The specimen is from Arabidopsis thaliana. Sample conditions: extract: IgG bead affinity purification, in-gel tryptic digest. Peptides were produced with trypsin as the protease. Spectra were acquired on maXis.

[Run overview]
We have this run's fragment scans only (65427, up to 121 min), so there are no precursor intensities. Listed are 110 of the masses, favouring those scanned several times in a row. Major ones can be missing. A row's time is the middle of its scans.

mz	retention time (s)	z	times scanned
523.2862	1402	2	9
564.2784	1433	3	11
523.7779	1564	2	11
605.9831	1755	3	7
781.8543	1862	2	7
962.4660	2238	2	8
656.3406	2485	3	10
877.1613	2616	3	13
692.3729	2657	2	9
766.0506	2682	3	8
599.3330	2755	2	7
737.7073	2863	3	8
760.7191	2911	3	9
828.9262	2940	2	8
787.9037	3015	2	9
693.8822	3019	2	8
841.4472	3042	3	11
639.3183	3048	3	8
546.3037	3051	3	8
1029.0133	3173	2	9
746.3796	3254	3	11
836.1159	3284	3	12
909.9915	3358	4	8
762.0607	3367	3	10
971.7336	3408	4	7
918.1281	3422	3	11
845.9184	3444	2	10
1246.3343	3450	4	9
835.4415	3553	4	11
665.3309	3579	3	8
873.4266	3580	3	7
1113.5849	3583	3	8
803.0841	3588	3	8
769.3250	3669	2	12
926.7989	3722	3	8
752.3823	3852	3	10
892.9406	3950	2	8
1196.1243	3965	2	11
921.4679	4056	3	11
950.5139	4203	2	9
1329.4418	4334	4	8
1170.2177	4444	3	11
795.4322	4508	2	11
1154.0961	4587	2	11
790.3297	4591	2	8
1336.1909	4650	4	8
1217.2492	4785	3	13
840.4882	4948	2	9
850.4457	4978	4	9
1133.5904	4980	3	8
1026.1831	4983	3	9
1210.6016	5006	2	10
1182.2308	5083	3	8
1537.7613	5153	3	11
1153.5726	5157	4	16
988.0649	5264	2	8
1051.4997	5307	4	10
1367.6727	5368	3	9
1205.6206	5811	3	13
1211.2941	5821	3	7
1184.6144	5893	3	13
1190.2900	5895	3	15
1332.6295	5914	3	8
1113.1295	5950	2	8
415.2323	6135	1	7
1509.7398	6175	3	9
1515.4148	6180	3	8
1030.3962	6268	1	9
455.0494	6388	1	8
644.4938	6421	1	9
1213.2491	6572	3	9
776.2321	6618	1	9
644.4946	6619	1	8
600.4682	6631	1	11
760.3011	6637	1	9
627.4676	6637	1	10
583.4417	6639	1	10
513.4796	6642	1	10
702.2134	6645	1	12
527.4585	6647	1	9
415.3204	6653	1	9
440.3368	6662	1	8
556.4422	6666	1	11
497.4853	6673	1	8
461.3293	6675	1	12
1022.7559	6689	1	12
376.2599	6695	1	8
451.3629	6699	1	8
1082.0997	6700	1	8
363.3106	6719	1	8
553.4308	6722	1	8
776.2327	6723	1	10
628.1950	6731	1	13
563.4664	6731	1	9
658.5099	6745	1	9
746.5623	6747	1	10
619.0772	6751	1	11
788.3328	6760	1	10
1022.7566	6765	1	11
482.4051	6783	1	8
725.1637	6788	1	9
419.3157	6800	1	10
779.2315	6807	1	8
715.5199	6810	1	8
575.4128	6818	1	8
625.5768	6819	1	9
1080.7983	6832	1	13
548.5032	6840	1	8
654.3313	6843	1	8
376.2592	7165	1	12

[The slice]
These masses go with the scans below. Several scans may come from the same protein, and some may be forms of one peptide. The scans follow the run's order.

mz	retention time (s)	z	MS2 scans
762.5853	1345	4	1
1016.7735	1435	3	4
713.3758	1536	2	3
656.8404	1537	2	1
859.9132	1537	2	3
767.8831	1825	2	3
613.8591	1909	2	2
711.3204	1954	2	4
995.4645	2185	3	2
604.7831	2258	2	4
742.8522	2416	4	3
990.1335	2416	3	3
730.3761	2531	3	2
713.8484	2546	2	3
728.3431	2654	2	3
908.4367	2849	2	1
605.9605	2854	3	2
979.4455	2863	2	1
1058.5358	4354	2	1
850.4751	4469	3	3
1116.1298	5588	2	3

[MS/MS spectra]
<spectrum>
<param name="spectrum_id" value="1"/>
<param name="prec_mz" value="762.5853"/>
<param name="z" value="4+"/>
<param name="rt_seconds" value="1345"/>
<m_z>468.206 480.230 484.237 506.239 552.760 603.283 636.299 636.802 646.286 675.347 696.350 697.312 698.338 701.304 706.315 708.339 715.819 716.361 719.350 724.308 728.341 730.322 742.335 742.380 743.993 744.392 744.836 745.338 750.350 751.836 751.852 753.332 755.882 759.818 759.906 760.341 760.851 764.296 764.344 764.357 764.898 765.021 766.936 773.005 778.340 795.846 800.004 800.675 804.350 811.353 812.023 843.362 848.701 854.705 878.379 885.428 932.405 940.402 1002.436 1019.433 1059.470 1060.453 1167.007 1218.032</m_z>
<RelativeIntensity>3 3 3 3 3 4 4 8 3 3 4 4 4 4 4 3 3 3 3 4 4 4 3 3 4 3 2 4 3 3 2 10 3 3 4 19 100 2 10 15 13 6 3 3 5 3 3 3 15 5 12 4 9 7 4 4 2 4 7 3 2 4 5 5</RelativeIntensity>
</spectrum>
Proposed peptide: EVGEAQTSQNGEINYHETTENHTSESR (90%)
From: Varicose-related protein (VCR, Q9LTT9)
What each peak is: y21(3+) 812.023, y17(2+) 1002.436, y22(3+) 854.705, y20(3+) 778.340, y20(2+) 1167.007, y23(3+) 878.379, y25(3+) 940.402, y26(4+) 730.322, y9 1060.453, b7-H2O 697.312, y13(2+) 795.846, b5-H2O 468.206, y18(2+) 1059.470

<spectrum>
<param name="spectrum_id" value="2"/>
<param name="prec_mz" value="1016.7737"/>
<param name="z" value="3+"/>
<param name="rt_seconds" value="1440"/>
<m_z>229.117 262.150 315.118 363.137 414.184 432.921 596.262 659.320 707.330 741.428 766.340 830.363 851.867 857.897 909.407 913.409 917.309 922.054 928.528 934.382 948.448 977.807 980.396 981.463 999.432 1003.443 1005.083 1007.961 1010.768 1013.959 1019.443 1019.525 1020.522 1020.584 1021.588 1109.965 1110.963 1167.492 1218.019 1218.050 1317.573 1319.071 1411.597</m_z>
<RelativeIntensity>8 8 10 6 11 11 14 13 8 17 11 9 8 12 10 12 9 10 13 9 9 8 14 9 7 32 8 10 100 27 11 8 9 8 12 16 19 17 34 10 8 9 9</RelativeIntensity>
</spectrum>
Proposed peptide: EVGEAQTSQN[Deamidated]GEINYHETTENHTSESR (85%); alternatively something else (15%)
From: Varicose-related protein (VCR, Q9LTT9)
What each peak is: precursor-H2O(3+) 1010.768, y21(2+) 1218.019, y20(2+) 1167.492, b20(2+) 1109.965, b6-H2O 596.262, y15(2+) 909.407, y7 830.363, y23(2+) 1317.573, b2 229.117, y2 262.150

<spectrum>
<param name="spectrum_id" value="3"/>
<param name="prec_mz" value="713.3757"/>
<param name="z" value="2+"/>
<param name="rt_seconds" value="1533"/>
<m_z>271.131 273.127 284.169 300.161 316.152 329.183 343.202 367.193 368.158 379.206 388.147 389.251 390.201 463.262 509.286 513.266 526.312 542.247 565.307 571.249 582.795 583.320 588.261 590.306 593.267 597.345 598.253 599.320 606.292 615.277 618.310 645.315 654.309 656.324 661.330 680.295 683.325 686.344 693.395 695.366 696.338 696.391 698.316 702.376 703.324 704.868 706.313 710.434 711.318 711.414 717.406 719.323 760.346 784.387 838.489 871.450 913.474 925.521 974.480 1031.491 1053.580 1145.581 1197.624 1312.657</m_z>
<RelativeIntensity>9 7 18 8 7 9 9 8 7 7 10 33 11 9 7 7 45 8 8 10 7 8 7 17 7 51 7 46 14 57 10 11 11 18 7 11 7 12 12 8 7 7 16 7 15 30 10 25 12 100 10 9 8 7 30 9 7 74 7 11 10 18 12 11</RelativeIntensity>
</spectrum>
Proposed peptide: IDSGQSQLAHTLR (99%)
From: Varicose-related protein (VCR, Q9LTT9)
What each peak is: y8 925.521, y5 597.345, y11(2+) 599.320, y4 526.312, y3 389.251, precursor-NH3(2+) 704.868, y7 838.489, y6 710.434, y11-H2O(2+) 590.306, b7-H2O 698.316, y11 1197.624, y6-NH3 693.395, y12 1312.657, y9 1053.580, int(DSGQ) 388.147, y8(2+) 463.262, int(SQL) 329.183, y4-NH3 509.286, b6 588.261, b3 316.152

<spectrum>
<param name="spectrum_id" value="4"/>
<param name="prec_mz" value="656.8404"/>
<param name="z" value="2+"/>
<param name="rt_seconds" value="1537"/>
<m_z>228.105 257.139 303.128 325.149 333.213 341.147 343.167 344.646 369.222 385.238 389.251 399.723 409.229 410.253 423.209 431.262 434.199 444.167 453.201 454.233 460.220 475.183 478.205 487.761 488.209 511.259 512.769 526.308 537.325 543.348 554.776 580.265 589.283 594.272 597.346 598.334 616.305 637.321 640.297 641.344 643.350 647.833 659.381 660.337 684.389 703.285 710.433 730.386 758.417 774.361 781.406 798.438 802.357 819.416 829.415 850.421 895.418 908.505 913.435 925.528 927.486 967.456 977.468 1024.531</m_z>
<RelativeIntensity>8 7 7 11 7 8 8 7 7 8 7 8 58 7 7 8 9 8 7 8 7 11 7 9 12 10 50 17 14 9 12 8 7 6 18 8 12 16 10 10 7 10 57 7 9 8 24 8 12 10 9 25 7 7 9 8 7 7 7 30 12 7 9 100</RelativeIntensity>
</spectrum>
Relative to scan 3, this peptide measures about 113.07 Da lighter. Shared peaks include scan 3's y3, y4, y5, y6 and y8. Moved by the same mass: that scan's b6 to 475.183 (b5 here).
Proposed peptide: DSGQSQLAHTLR (80%); alternatively something else (20%)
From: Varicose-related protein (VCR, Q9LTT9), if the peptide is right
What each peak is: y8 925.528, y6 710.433, y5 597.346, y4 526.308, b5 475.183, precursor-H2O(2+) 647.833, y3 389.251, y8-NH3 908.505

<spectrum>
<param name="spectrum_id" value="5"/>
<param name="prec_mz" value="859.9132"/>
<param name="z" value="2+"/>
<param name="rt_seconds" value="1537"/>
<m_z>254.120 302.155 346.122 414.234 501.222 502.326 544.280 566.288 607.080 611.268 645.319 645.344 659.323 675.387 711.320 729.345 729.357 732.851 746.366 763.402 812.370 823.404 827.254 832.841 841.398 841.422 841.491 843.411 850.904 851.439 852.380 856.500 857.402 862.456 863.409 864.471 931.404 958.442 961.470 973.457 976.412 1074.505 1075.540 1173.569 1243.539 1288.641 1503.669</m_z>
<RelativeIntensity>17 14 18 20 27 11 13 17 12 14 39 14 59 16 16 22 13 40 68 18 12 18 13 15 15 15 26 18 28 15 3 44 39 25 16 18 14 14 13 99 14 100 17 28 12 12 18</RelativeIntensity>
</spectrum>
Proposed peptide: SKDTNVTPDDDVSGIR (90%)
From: Varicose-related protein (VCR, Q9LTT9)
What each peak is: y10 1074.505, y9 973.457, b7 746.366, b6 645.319, precursor-H2O(2+) 850.904, y11 1173.569, b7-NH3 729.345, b8 843.411, y14 1503.669, b9 958.442

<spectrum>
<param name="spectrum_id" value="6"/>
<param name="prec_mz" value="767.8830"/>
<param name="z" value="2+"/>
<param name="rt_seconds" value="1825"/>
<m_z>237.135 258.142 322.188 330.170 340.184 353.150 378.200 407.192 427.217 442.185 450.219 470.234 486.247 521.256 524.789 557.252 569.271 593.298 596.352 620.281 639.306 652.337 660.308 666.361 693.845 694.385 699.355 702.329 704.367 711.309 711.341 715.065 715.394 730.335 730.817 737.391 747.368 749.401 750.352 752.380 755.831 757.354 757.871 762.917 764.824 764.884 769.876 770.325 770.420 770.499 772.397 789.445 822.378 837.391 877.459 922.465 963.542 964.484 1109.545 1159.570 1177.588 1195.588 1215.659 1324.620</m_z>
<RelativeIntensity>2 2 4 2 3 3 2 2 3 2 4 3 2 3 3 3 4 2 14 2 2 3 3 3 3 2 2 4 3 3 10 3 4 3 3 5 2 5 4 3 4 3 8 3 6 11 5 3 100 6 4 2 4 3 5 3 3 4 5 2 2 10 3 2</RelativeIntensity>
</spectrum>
Proposed peptide: LPESGSSSGLVATN[Deamidated]SK (85%); alternatively something else (15%)
From: Varicose-related protein (VCR, Q9LTT9)
What each peak is: y13 1195.588, y15(2+) 711.341, y9 877.459, y7-H2O 715.394, y15-H2O(2+) 702.329, y10 964.484, y4 450.219, b3 340.184, b4 427.217, y5 521.256, y14 1324.620

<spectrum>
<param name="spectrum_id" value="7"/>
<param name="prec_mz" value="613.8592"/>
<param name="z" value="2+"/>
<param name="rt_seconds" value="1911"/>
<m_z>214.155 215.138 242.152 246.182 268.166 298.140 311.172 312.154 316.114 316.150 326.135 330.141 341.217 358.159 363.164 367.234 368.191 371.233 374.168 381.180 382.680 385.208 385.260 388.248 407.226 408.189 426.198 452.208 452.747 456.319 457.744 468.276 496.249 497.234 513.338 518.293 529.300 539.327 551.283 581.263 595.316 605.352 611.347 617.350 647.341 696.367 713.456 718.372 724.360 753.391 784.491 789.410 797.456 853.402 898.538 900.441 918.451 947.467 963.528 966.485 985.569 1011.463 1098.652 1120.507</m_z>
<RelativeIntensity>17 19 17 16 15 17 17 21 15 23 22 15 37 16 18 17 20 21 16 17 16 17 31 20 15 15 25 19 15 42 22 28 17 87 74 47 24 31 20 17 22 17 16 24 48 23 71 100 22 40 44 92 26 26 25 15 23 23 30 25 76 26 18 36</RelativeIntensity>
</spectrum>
Proposed peptide: QLSNAVTGPIVK (99%)
From: Varicose-related protein (VCR, Q9LTT9)
What each peak is: b5-NH3 497.234, y10 985.569, y5 513.338, y7 713.456, y8 784.491, y4 456.319, b8-H2O 753.391, b10-H2O 963.528, y9 898.538, b4-NH3 426.198, b7-H2O 696.367, b6-H2O 595.316, b3-NH3 312.154, y11 1098.652, int(GPIV) 367.234, precursor-NH3(2+) 605.352, a2 214.155, b5-H2O 496.249, b3-H2O 311.172, b2 242.152, y2 246.182, int(GPI) 268.166

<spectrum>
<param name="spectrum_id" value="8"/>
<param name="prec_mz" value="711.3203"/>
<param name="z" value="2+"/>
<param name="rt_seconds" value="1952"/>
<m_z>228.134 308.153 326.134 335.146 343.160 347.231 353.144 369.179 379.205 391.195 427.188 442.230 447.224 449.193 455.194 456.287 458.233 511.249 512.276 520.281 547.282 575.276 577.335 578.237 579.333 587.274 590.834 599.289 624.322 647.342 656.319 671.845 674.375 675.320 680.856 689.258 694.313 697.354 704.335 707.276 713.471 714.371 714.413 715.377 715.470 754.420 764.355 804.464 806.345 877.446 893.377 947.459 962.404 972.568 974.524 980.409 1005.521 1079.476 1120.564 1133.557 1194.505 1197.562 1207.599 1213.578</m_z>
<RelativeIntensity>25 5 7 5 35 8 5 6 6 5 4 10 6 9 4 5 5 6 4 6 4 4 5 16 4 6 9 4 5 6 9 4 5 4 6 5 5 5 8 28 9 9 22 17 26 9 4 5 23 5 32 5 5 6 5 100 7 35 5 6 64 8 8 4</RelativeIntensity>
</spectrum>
Proposed peptide: NLDVSSVEENC[Carbamidomethyl]R (99%)
From: Varicose-related protein (VCR, Q9LTT9)
What each peak is: y8 980.409, y10 1194.505, b3 343.160, y9 1079.476, y7 893.377, y5 707.276, b2 228.134, y6 806.345, y4 578.237, b4 442.230, y3 449.193, b3-NH3 326.134, b5-H2O 511.249, y2 335.146, y8-H2O 962.404, b7-H2O 697.354

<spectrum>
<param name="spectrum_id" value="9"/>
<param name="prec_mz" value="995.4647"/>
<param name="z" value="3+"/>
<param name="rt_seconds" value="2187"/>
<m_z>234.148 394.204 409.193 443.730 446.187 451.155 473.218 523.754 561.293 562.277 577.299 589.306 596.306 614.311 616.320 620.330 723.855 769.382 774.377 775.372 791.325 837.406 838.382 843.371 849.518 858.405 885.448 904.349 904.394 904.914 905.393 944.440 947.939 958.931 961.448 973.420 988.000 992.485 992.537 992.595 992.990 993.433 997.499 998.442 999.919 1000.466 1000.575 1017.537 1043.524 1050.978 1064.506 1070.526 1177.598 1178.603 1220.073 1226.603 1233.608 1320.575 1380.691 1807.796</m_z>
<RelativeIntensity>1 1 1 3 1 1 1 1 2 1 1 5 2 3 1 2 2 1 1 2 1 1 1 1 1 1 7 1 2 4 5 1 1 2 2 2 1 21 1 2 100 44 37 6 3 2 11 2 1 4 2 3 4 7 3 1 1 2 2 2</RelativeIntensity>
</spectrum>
Proposed peptide: DRHPITEGSAIPGDSM[Oxidation]AYGQPLQAGDER (90%)
From: Varicose-related protein (VCR, Q9LTT9)
What each peak is: y8 885.448, b11(2+) 589.306, b11 1177.598, y10 1070.526, y17 1807.796, b10 1064.506, b14(2+) 723.855, y17(2+) 904.394, y11 1233.608, b3 409.193, b10-H2O(2+) 523.754

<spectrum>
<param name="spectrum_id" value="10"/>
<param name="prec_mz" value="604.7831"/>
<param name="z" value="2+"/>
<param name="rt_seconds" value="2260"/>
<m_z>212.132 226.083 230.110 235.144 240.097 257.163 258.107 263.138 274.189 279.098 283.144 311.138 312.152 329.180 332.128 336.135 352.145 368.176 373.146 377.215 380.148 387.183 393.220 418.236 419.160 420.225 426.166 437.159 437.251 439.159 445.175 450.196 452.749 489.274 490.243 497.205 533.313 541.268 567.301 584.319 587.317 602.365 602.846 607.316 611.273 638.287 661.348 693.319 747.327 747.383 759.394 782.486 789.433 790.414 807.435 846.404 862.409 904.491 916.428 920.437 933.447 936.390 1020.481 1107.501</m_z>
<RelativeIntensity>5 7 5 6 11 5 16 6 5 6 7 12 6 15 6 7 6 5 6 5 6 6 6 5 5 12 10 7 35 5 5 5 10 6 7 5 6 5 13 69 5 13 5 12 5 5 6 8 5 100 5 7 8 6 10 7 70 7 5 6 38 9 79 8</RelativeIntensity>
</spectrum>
Proposed peptide: TSSADYFYVR (99%)
From: Varicose-related protein (VCR, Q9LTT9)
What each peak is: y5 747.383, y8 1020.481, y6 862.409, y4 584.319, y7 933.447, y3 437.251, b3-H2O 258.107, y3-NH3 420.225, int(YF) 311.138, int(DYF) 426.166, y9 1107.501, int(YF-CO) 283.144, int(YV-CO) 235.144, int(YV) 263.138, int(DY) 279.098, int(ADYF) 497.205, y2 274.189, y7-NH3 916.428, y2-NH3 257.163

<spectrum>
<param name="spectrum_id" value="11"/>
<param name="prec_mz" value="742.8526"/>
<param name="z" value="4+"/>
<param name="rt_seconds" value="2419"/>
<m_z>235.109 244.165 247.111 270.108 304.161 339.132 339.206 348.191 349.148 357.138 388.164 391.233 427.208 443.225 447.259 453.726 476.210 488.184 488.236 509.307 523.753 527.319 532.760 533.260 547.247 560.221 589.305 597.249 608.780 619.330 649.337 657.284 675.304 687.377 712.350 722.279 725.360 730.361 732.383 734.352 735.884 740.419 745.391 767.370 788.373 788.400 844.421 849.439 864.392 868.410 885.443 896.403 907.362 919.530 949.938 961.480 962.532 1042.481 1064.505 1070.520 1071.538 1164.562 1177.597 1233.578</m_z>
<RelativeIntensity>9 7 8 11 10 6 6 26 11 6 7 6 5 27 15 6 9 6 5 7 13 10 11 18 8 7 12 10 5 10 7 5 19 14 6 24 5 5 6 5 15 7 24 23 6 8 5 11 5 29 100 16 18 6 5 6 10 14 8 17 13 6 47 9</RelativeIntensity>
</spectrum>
Relative to scan 9, the neutral mass is about 15.99 Da lighter. Shared peaks include scan 9's b10, b11, b11(2+), y8 and y10. Moved by the same mass, divided by the ion's charge: scan 9's y17(2+) to 896.403.
Proposed peptide: DRHPITEGSAIPGDSMAYGQPLQAGDER (90%)
From: Varicose-related protein (VCR, Q9LTT9)
What each peak is: y8 885.443, b11 1177.597, b17(2+) 868.410, y8(2+) 443.225, b15(2+) 767.370, y6 675.304, y10 1070.520, y17(2+) 896.403, b20(2+) 1042.481, b10-H2O(2+) 523.753, b11(2+) 589.305, b10(2+) 532.760, int(PGD) 270.108, y2 304.161, b5 619.330, y11 1233.578, int(AY) 235.109, y4 476.210, b10 1064.505, y5 547.247, int(PGDSM) 488.184, b8(2+) 453.726, int(PGDS) 357.138, y11-NH3(2+) 608.780, b18(2+) 949.938, b4-H2O 488.236

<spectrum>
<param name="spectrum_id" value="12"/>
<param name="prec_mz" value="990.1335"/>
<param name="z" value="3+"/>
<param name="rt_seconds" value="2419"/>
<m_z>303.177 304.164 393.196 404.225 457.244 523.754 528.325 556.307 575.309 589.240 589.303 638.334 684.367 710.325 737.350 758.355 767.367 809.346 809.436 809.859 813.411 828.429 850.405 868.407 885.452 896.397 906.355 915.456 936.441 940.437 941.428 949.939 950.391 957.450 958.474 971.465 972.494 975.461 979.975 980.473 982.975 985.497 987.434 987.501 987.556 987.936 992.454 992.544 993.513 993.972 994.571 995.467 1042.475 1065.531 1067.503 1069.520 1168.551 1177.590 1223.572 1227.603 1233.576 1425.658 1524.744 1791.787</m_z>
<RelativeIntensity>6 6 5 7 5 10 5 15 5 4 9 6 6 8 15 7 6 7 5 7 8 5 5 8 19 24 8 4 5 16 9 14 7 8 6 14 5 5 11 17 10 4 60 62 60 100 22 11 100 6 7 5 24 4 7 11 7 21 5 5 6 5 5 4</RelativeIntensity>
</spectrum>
Same neutral mass as scan 11, at another charge and at about the same time. Recurring here: that scan's b15(2+), b17(2+), b18(2+), b20(2+), y2, y8, y11 and y17(2+).
Proposed peptide: DRHPITEGSAIPGDSMAYGQPLQAGDER (60%); alternatively something else (40%)
From: Varicose-related protein (VCR, Q9LTT9), if the peptide is right
What each peak is: y17(2+) 896.397, b20(2+) 1042.475, b11 1177.590, y8 885.452, b18(2+) 949.939, b10-H2O(2+) 523.754, b11(2+) 589.303, b18-NH3(2+) 941.428, b17(2+) 868.407, b15-H2O(2+) 758.355, b15(2+) 767.367, y11 1233.576, y2 304.164, y24-NH3(2+) 1223.572, b9-H2O 975.461, y17 1791.787
Looks chimeric with: TINQVQETGSSVFDATQR, charge 2, m/z 990.98; its peaks: y2 303.177, y3 404.225, b4 457.244, b5 556.307, b6 684.367, b7 813.411, y10 1067.503, y11 1168.551, y13 1425.658

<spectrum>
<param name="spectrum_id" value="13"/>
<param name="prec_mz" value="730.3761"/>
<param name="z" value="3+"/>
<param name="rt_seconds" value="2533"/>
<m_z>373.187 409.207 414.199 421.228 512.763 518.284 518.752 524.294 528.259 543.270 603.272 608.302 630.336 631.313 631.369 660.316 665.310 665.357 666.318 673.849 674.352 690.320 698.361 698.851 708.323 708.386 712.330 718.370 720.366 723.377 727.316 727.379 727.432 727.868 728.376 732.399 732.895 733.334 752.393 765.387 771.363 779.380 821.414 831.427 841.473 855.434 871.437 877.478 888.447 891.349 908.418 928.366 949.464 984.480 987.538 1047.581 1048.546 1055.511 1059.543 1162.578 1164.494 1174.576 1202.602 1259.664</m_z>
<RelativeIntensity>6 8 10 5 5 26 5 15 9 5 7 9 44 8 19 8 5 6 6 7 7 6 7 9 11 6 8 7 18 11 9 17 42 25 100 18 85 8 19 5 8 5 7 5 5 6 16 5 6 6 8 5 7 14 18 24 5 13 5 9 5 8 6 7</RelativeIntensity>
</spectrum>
Proposed peptide: LSGYHTPVEAFEQVLPHHK (90%)
From: Varicose-related protein (VCR, Q9LTT9)
What each peak is: y4 518.284, y5 631.369, y8 987.538, b9 984.480, b10 1055.511, b10(2+) 528.259, b14-NH3(2+) 771.363, b8 855.434, y12-H2O(2+) 708.386, b12(2+) 666.318, b11 1202.602, y3 421.228, y7-NH3 841.473

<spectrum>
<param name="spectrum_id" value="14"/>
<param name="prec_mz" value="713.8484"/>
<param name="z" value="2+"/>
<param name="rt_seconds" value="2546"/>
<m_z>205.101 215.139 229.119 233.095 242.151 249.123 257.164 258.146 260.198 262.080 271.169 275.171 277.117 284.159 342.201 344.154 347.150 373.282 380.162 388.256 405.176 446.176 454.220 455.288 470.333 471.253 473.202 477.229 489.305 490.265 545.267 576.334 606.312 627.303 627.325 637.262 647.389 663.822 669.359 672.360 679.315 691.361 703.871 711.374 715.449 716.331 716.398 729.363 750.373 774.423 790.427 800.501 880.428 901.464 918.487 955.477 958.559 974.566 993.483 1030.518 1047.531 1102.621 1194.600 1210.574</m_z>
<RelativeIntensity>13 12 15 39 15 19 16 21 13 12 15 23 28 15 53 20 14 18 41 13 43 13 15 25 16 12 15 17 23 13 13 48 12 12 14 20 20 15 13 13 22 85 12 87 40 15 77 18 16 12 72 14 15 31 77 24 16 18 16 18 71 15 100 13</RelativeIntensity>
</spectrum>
Proposed peptide: TMFEQVDSTLQK (99%)
From: Varicose-related protein (VCR, Q9LTT9)
What each peak is: y10 1194.600, y6 691.361, y8 918.487, y7 790.427, y9 1047.531, y5 576.334, int(FEQ) 405.176, b3 380.162, b2 233.095, y8-NH3 901.464, int(FE) 277.117, y2 275.171, y4 489.305, y2-NH3 258.146, b5 637.262, int(FE-CO) 249.123, int(LQ) 242.151, a2 205.101, y3 388.256, int(TL) 215.139

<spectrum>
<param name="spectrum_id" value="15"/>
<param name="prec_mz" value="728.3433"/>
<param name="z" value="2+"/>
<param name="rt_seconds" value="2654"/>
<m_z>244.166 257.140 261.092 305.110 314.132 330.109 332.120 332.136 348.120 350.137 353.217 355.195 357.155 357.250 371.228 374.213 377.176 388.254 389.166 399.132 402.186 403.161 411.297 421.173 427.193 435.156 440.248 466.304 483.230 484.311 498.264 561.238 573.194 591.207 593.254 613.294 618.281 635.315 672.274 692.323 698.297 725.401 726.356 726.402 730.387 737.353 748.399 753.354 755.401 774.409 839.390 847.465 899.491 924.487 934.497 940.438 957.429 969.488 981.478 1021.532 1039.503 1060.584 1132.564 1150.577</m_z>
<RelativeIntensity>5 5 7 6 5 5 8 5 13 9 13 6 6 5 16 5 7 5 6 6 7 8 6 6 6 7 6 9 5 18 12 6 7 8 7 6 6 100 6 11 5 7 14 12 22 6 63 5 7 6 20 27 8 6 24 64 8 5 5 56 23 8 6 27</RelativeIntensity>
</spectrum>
Proposed peptide: SSMESSVIPSFER (99%)
From: Varicose-related protein (VCR, Q9LTT9)
What each peak is: y5 635.315, y6 748.399, y9 1021.532, y7 847.465, y10 1150.577, y8 934.497, y6-H2O 730.387, int(SME) 348.120, b6-H2O 591.207, int(ME) 261.092, b4 435.156, y5-NH3 618.281, y10-H2O 1132.564

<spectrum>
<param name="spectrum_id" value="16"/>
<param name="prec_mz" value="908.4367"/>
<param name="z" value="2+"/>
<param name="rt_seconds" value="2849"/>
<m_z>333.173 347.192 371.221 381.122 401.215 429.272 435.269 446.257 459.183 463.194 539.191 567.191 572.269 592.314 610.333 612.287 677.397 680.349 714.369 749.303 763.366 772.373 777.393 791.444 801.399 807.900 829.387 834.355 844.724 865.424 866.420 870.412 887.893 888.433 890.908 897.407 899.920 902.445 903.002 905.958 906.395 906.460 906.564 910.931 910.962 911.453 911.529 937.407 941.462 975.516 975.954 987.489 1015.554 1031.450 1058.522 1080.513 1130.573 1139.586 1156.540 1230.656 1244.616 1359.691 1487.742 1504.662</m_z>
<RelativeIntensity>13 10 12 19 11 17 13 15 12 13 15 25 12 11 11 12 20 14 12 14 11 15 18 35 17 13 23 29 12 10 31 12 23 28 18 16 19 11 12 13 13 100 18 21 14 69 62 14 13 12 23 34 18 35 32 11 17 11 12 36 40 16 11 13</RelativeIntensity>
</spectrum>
Proposed peptide: SNADALWAHFQEEAVK (90%)
From: Varicose-related protein (VCR, Q9LTT9)
What each peak is: y10 1244.616, y8 987.489, y9 1058.522, b8 829.387, precursor-NH3(2+) 899.920, y4 446.257, y13(2+) 772.373, y14(2+) 807.900, b11-H2O(2+) 612.287, b5 459.183, b6 572.269, y13-H2O(2+) 763.366

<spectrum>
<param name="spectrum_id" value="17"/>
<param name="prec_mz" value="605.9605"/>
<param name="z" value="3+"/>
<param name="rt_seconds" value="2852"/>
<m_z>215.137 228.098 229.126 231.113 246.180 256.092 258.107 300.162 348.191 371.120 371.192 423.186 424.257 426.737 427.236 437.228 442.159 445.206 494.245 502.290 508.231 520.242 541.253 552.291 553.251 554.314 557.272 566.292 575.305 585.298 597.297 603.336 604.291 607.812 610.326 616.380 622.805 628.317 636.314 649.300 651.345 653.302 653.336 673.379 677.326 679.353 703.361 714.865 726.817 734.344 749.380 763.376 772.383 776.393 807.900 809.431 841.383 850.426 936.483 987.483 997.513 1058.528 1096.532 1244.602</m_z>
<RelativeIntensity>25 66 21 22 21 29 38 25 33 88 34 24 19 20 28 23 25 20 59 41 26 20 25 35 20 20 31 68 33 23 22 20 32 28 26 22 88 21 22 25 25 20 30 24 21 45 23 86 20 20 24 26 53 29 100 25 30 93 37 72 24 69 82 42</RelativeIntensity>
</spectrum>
The same neutral mass as scan 16, in a different charge state and at about the same time. The peaks in common include that scan's y8, y9, y10, y13(2+) and y14(2+).
Proposed peptide: SNADALWAHFQEEAVK (99%)
From: Varicose-related protein (VCR, Q9LTT9)
What each peak is: y14(2+) 807.900, y7 850.426, y10(2+) 622.805, b4-NH3 371.120, y12(2+) 714.865, y8 987.483, y9 1058.528, y8(2+) 494.245, y13(2+) 772.383, y11(2+) 679.353, y10 1244.602, int(QE) 258.107, int(ADAL) 371.192, y5 575.305, b3-NH3 256.092, y13-H2O(2+) 763.376, b5-NH3 442.159, y6 703.361, y2 246.180

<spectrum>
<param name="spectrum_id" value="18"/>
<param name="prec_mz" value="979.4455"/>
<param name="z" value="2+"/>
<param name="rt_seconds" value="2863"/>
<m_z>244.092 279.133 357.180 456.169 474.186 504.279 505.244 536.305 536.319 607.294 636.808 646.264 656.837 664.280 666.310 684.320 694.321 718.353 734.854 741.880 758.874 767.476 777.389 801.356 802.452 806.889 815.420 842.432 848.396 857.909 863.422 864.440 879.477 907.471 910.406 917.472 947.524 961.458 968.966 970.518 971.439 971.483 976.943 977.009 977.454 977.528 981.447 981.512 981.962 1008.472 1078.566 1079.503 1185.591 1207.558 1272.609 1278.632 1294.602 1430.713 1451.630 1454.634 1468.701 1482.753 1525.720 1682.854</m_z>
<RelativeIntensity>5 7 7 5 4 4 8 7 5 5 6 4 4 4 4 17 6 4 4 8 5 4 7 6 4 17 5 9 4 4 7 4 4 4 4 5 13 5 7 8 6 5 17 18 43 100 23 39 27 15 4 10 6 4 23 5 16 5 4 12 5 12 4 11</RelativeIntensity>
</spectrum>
Proposed peptide: ENIFC[Carbamidomethyl]SQASNLSTEMAR (99%)
From: Varicose-related protein (VCR, Q9LTT9)
What each peak is: y12 1294.602, y9 1008.472, y13 1454.634, y10 1079.503, b3 357.180, y6 694.321, y14(2+) 801.356, y5 607.294, b2 244.092, b5 664.280, b5-H2O 646.264, y15(2+) 857.909, y11 1207.558

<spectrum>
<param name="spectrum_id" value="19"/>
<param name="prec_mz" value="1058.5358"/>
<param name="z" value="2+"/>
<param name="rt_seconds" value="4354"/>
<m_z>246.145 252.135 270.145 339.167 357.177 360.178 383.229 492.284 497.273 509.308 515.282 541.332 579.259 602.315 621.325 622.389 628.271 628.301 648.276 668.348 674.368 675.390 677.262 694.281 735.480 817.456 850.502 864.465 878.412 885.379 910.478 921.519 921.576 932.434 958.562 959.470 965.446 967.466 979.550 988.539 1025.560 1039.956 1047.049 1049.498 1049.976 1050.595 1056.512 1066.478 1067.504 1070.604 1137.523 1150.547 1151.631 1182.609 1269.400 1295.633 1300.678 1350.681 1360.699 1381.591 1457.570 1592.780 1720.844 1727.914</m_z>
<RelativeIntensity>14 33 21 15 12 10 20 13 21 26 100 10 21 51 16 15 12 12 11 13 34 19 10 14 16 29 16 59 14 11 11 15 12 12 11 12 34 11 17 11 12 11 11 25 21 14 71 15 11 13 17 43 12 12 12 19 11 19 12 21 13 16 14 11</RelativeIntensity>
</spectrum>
Proposed peptide: NPAILLLDEATSALDSESEK (95%)
From: ABC transporter B family member 1 (ABCB1, Q9ZR72)
What each peak is: y9 965.446, b5 509.308, y13 1381.591, y5 579.259, y11 1137.523, b9 979.550, b7 735.480, b8 850.502, y10 1066.478, b6 622.389, b10 1050.595, y6 694.281, y16 1720.844, y8 878.412, b5-NH3 492.284, b11 1151.631, y6-NH3 677.262

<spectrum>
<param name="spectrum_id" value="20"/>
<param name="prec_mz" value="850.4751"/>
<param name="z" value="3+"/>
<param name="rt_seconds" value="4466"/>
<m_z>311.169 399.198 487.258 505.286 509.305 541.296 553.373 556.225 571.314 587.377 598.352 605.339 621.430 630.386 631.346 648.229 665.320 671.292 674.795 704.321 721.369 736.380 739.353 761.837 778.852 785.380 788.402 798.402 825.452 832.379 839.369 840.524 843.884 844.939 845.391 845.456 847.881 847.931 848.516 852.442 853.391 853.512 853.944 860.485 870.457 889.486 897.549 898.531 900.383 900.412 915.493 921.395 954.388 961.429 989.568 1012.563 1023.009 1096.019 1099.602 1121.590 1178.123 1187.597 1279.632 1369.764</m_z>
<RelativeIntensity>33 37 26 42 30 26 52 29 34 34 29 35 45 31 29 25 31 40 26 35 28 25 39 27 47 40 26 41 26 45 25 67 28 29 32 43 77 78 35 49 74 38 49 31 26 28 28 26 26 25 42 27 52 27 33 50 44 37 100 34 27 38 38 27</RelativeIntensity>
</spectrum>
Proposed peptide: LALTAAGSNPLVTQLSN[Deamidated]GPLGALLEK (55%); alternatively something else (45%)
From: Varicose-related protein (VCR, Q9LTT9), if the peptide is right
What each peak is: y11 1099.602, y8 840.524, y10 1012.563, y6 630.386, b7 598.352, y9 897.549, y11-H2O(2+) 541.296

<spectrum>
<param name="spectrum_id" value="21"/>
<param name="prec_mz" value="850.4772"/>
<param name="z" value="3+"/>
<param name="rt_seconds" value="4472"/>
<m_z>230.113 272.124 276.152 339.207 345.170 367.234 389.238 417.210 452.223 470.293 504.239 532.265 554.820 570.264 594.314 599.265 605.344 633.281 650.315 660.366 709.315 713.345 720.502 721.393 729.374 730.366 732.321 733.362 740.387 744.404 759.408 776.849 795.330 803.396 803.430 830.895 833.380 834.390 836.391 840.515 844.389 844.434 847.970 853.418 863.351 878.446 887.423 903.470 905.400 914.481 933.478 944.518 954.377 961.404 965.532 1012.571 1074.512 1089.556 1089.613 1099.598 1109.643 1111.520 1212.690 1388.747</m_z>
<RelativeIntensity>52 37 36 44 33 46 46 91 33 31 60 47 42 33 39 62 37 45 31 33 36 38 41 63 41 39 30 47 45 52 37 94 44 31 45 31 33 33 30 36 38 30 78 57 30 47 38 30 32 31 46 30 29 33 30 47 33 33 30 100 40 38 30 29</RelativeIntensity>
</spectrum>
Proposed peptide: LALTAAGSNPLVTQLSN[Deamidated]GPLGALLEK (85%); alternatively something else (15%)
From: Varicose-related protein (VCR, Q9LTT9)
What each peak is: y11 1099.598, y14(2+) 721.393, y10 1012.571, y3 389.238, y8 840.515, y2 276.152, b5 470.293, y12 1212.690

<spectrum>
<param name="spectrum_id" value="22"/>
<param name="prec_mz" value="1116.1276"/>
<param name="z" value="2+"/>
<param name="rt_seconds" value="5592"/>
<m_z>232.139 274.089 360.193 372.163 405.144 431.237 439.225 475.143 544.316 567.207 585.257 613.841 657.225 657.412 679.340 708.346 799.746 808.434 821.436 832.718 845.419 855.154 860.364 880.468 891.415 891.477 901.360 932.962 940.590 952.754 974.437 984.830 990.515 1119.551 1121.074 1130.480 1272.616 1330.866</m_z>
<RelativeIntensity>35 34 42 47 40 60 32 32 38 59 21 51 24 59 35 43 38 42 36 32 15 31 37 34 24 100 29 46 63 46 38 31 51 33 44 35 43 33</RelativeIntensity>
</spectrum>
Proposed peptide: AFFNQVIALSEAGLLLLANAR (90%)
From: Varicose-related protein (VCR, Q9LTT9)
What each peak is: b8 891.477, y9 940.590, y4 431.237, y6 657.412, y3 360.193, y5 544.316

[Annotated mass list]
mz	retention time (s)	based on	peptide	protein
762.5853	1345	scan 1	EVGEAQTSQNGEINYHETTENHTSESR	VCR
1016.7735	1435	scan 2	EVGEAQTSQN[Deamidated]GEINYHETTENHTSESR	VCR
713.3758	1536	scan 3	IDSGQSQLAHTLR	VCR
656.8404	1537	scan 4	DSGQSQLAHTLR (uncertain)	VCR, if the peptide is right
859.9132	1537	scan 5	SKDTNVTPDDDVSGIR	VCR
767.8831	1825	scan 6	LPESGSSSGLVATN[Deamidated]SK	VCR
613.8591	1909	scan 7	QLSNAVTGPIVK	VCR
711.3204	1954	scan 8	NLDVSSVEENC[Carbamidomethyl]R	VCR
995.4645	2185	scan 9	DRHPITEGSAIPGDSM[Oxidation]AYGQPLQAGDER	VCR
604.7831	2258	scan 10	TSSADYFYVR	VCR
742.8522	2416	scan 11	DRHPITEGSAIPGDSMAYGQPLQAGDER	VCR
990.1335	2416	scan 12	DRHPITEGSAIPGDSMAYGQPLQAGDER (uncertain)	VCR, if the peptide is right
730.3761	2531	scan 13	LSGYHTPVEAFEQVLPHHK	VCR
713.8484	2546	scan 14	TMFEQVDSTLQK	VCR
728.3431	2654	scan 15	SSMESSVIPSFER	VCR
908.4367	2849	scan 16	SNADALWAHFQEEAVK	VCR
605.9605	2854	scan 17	SNADALWAHFQEEAVK	VCR
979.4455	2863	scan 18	ENIFC[Carbamidomethyl]SQASNLSTEMAR	VCR
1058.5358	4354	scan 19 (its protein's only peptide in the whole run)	NPAILLLDEATSALDSESEK	ABCB1 (rests on one peptide)
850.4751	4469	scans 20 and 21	LALTAAGSNPLVTQLSN[Deamidated]GPLGALLEK	VCR
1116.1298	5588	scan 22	AFFNQVIALSEAGLLLLANAR	VCR

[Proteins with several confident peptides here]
- Scans 1, 2, 3, 5, 6, 7, 8, 9, 10, 11, 13, 14, 15, 16, 17, 18, 21 and 22: 15 peptides of Varicose-related protein (VCR, Q9LTT9). These scans cover residues 453-473, 655-673, 678-687, 696-723, 780-851, 862-877, 943-954, 973-988, 1097-1109, 1113-1124, 1137-1149 and 1174-1199 of its 1340 residues. Scans 4, 12 and 20 may belong here too.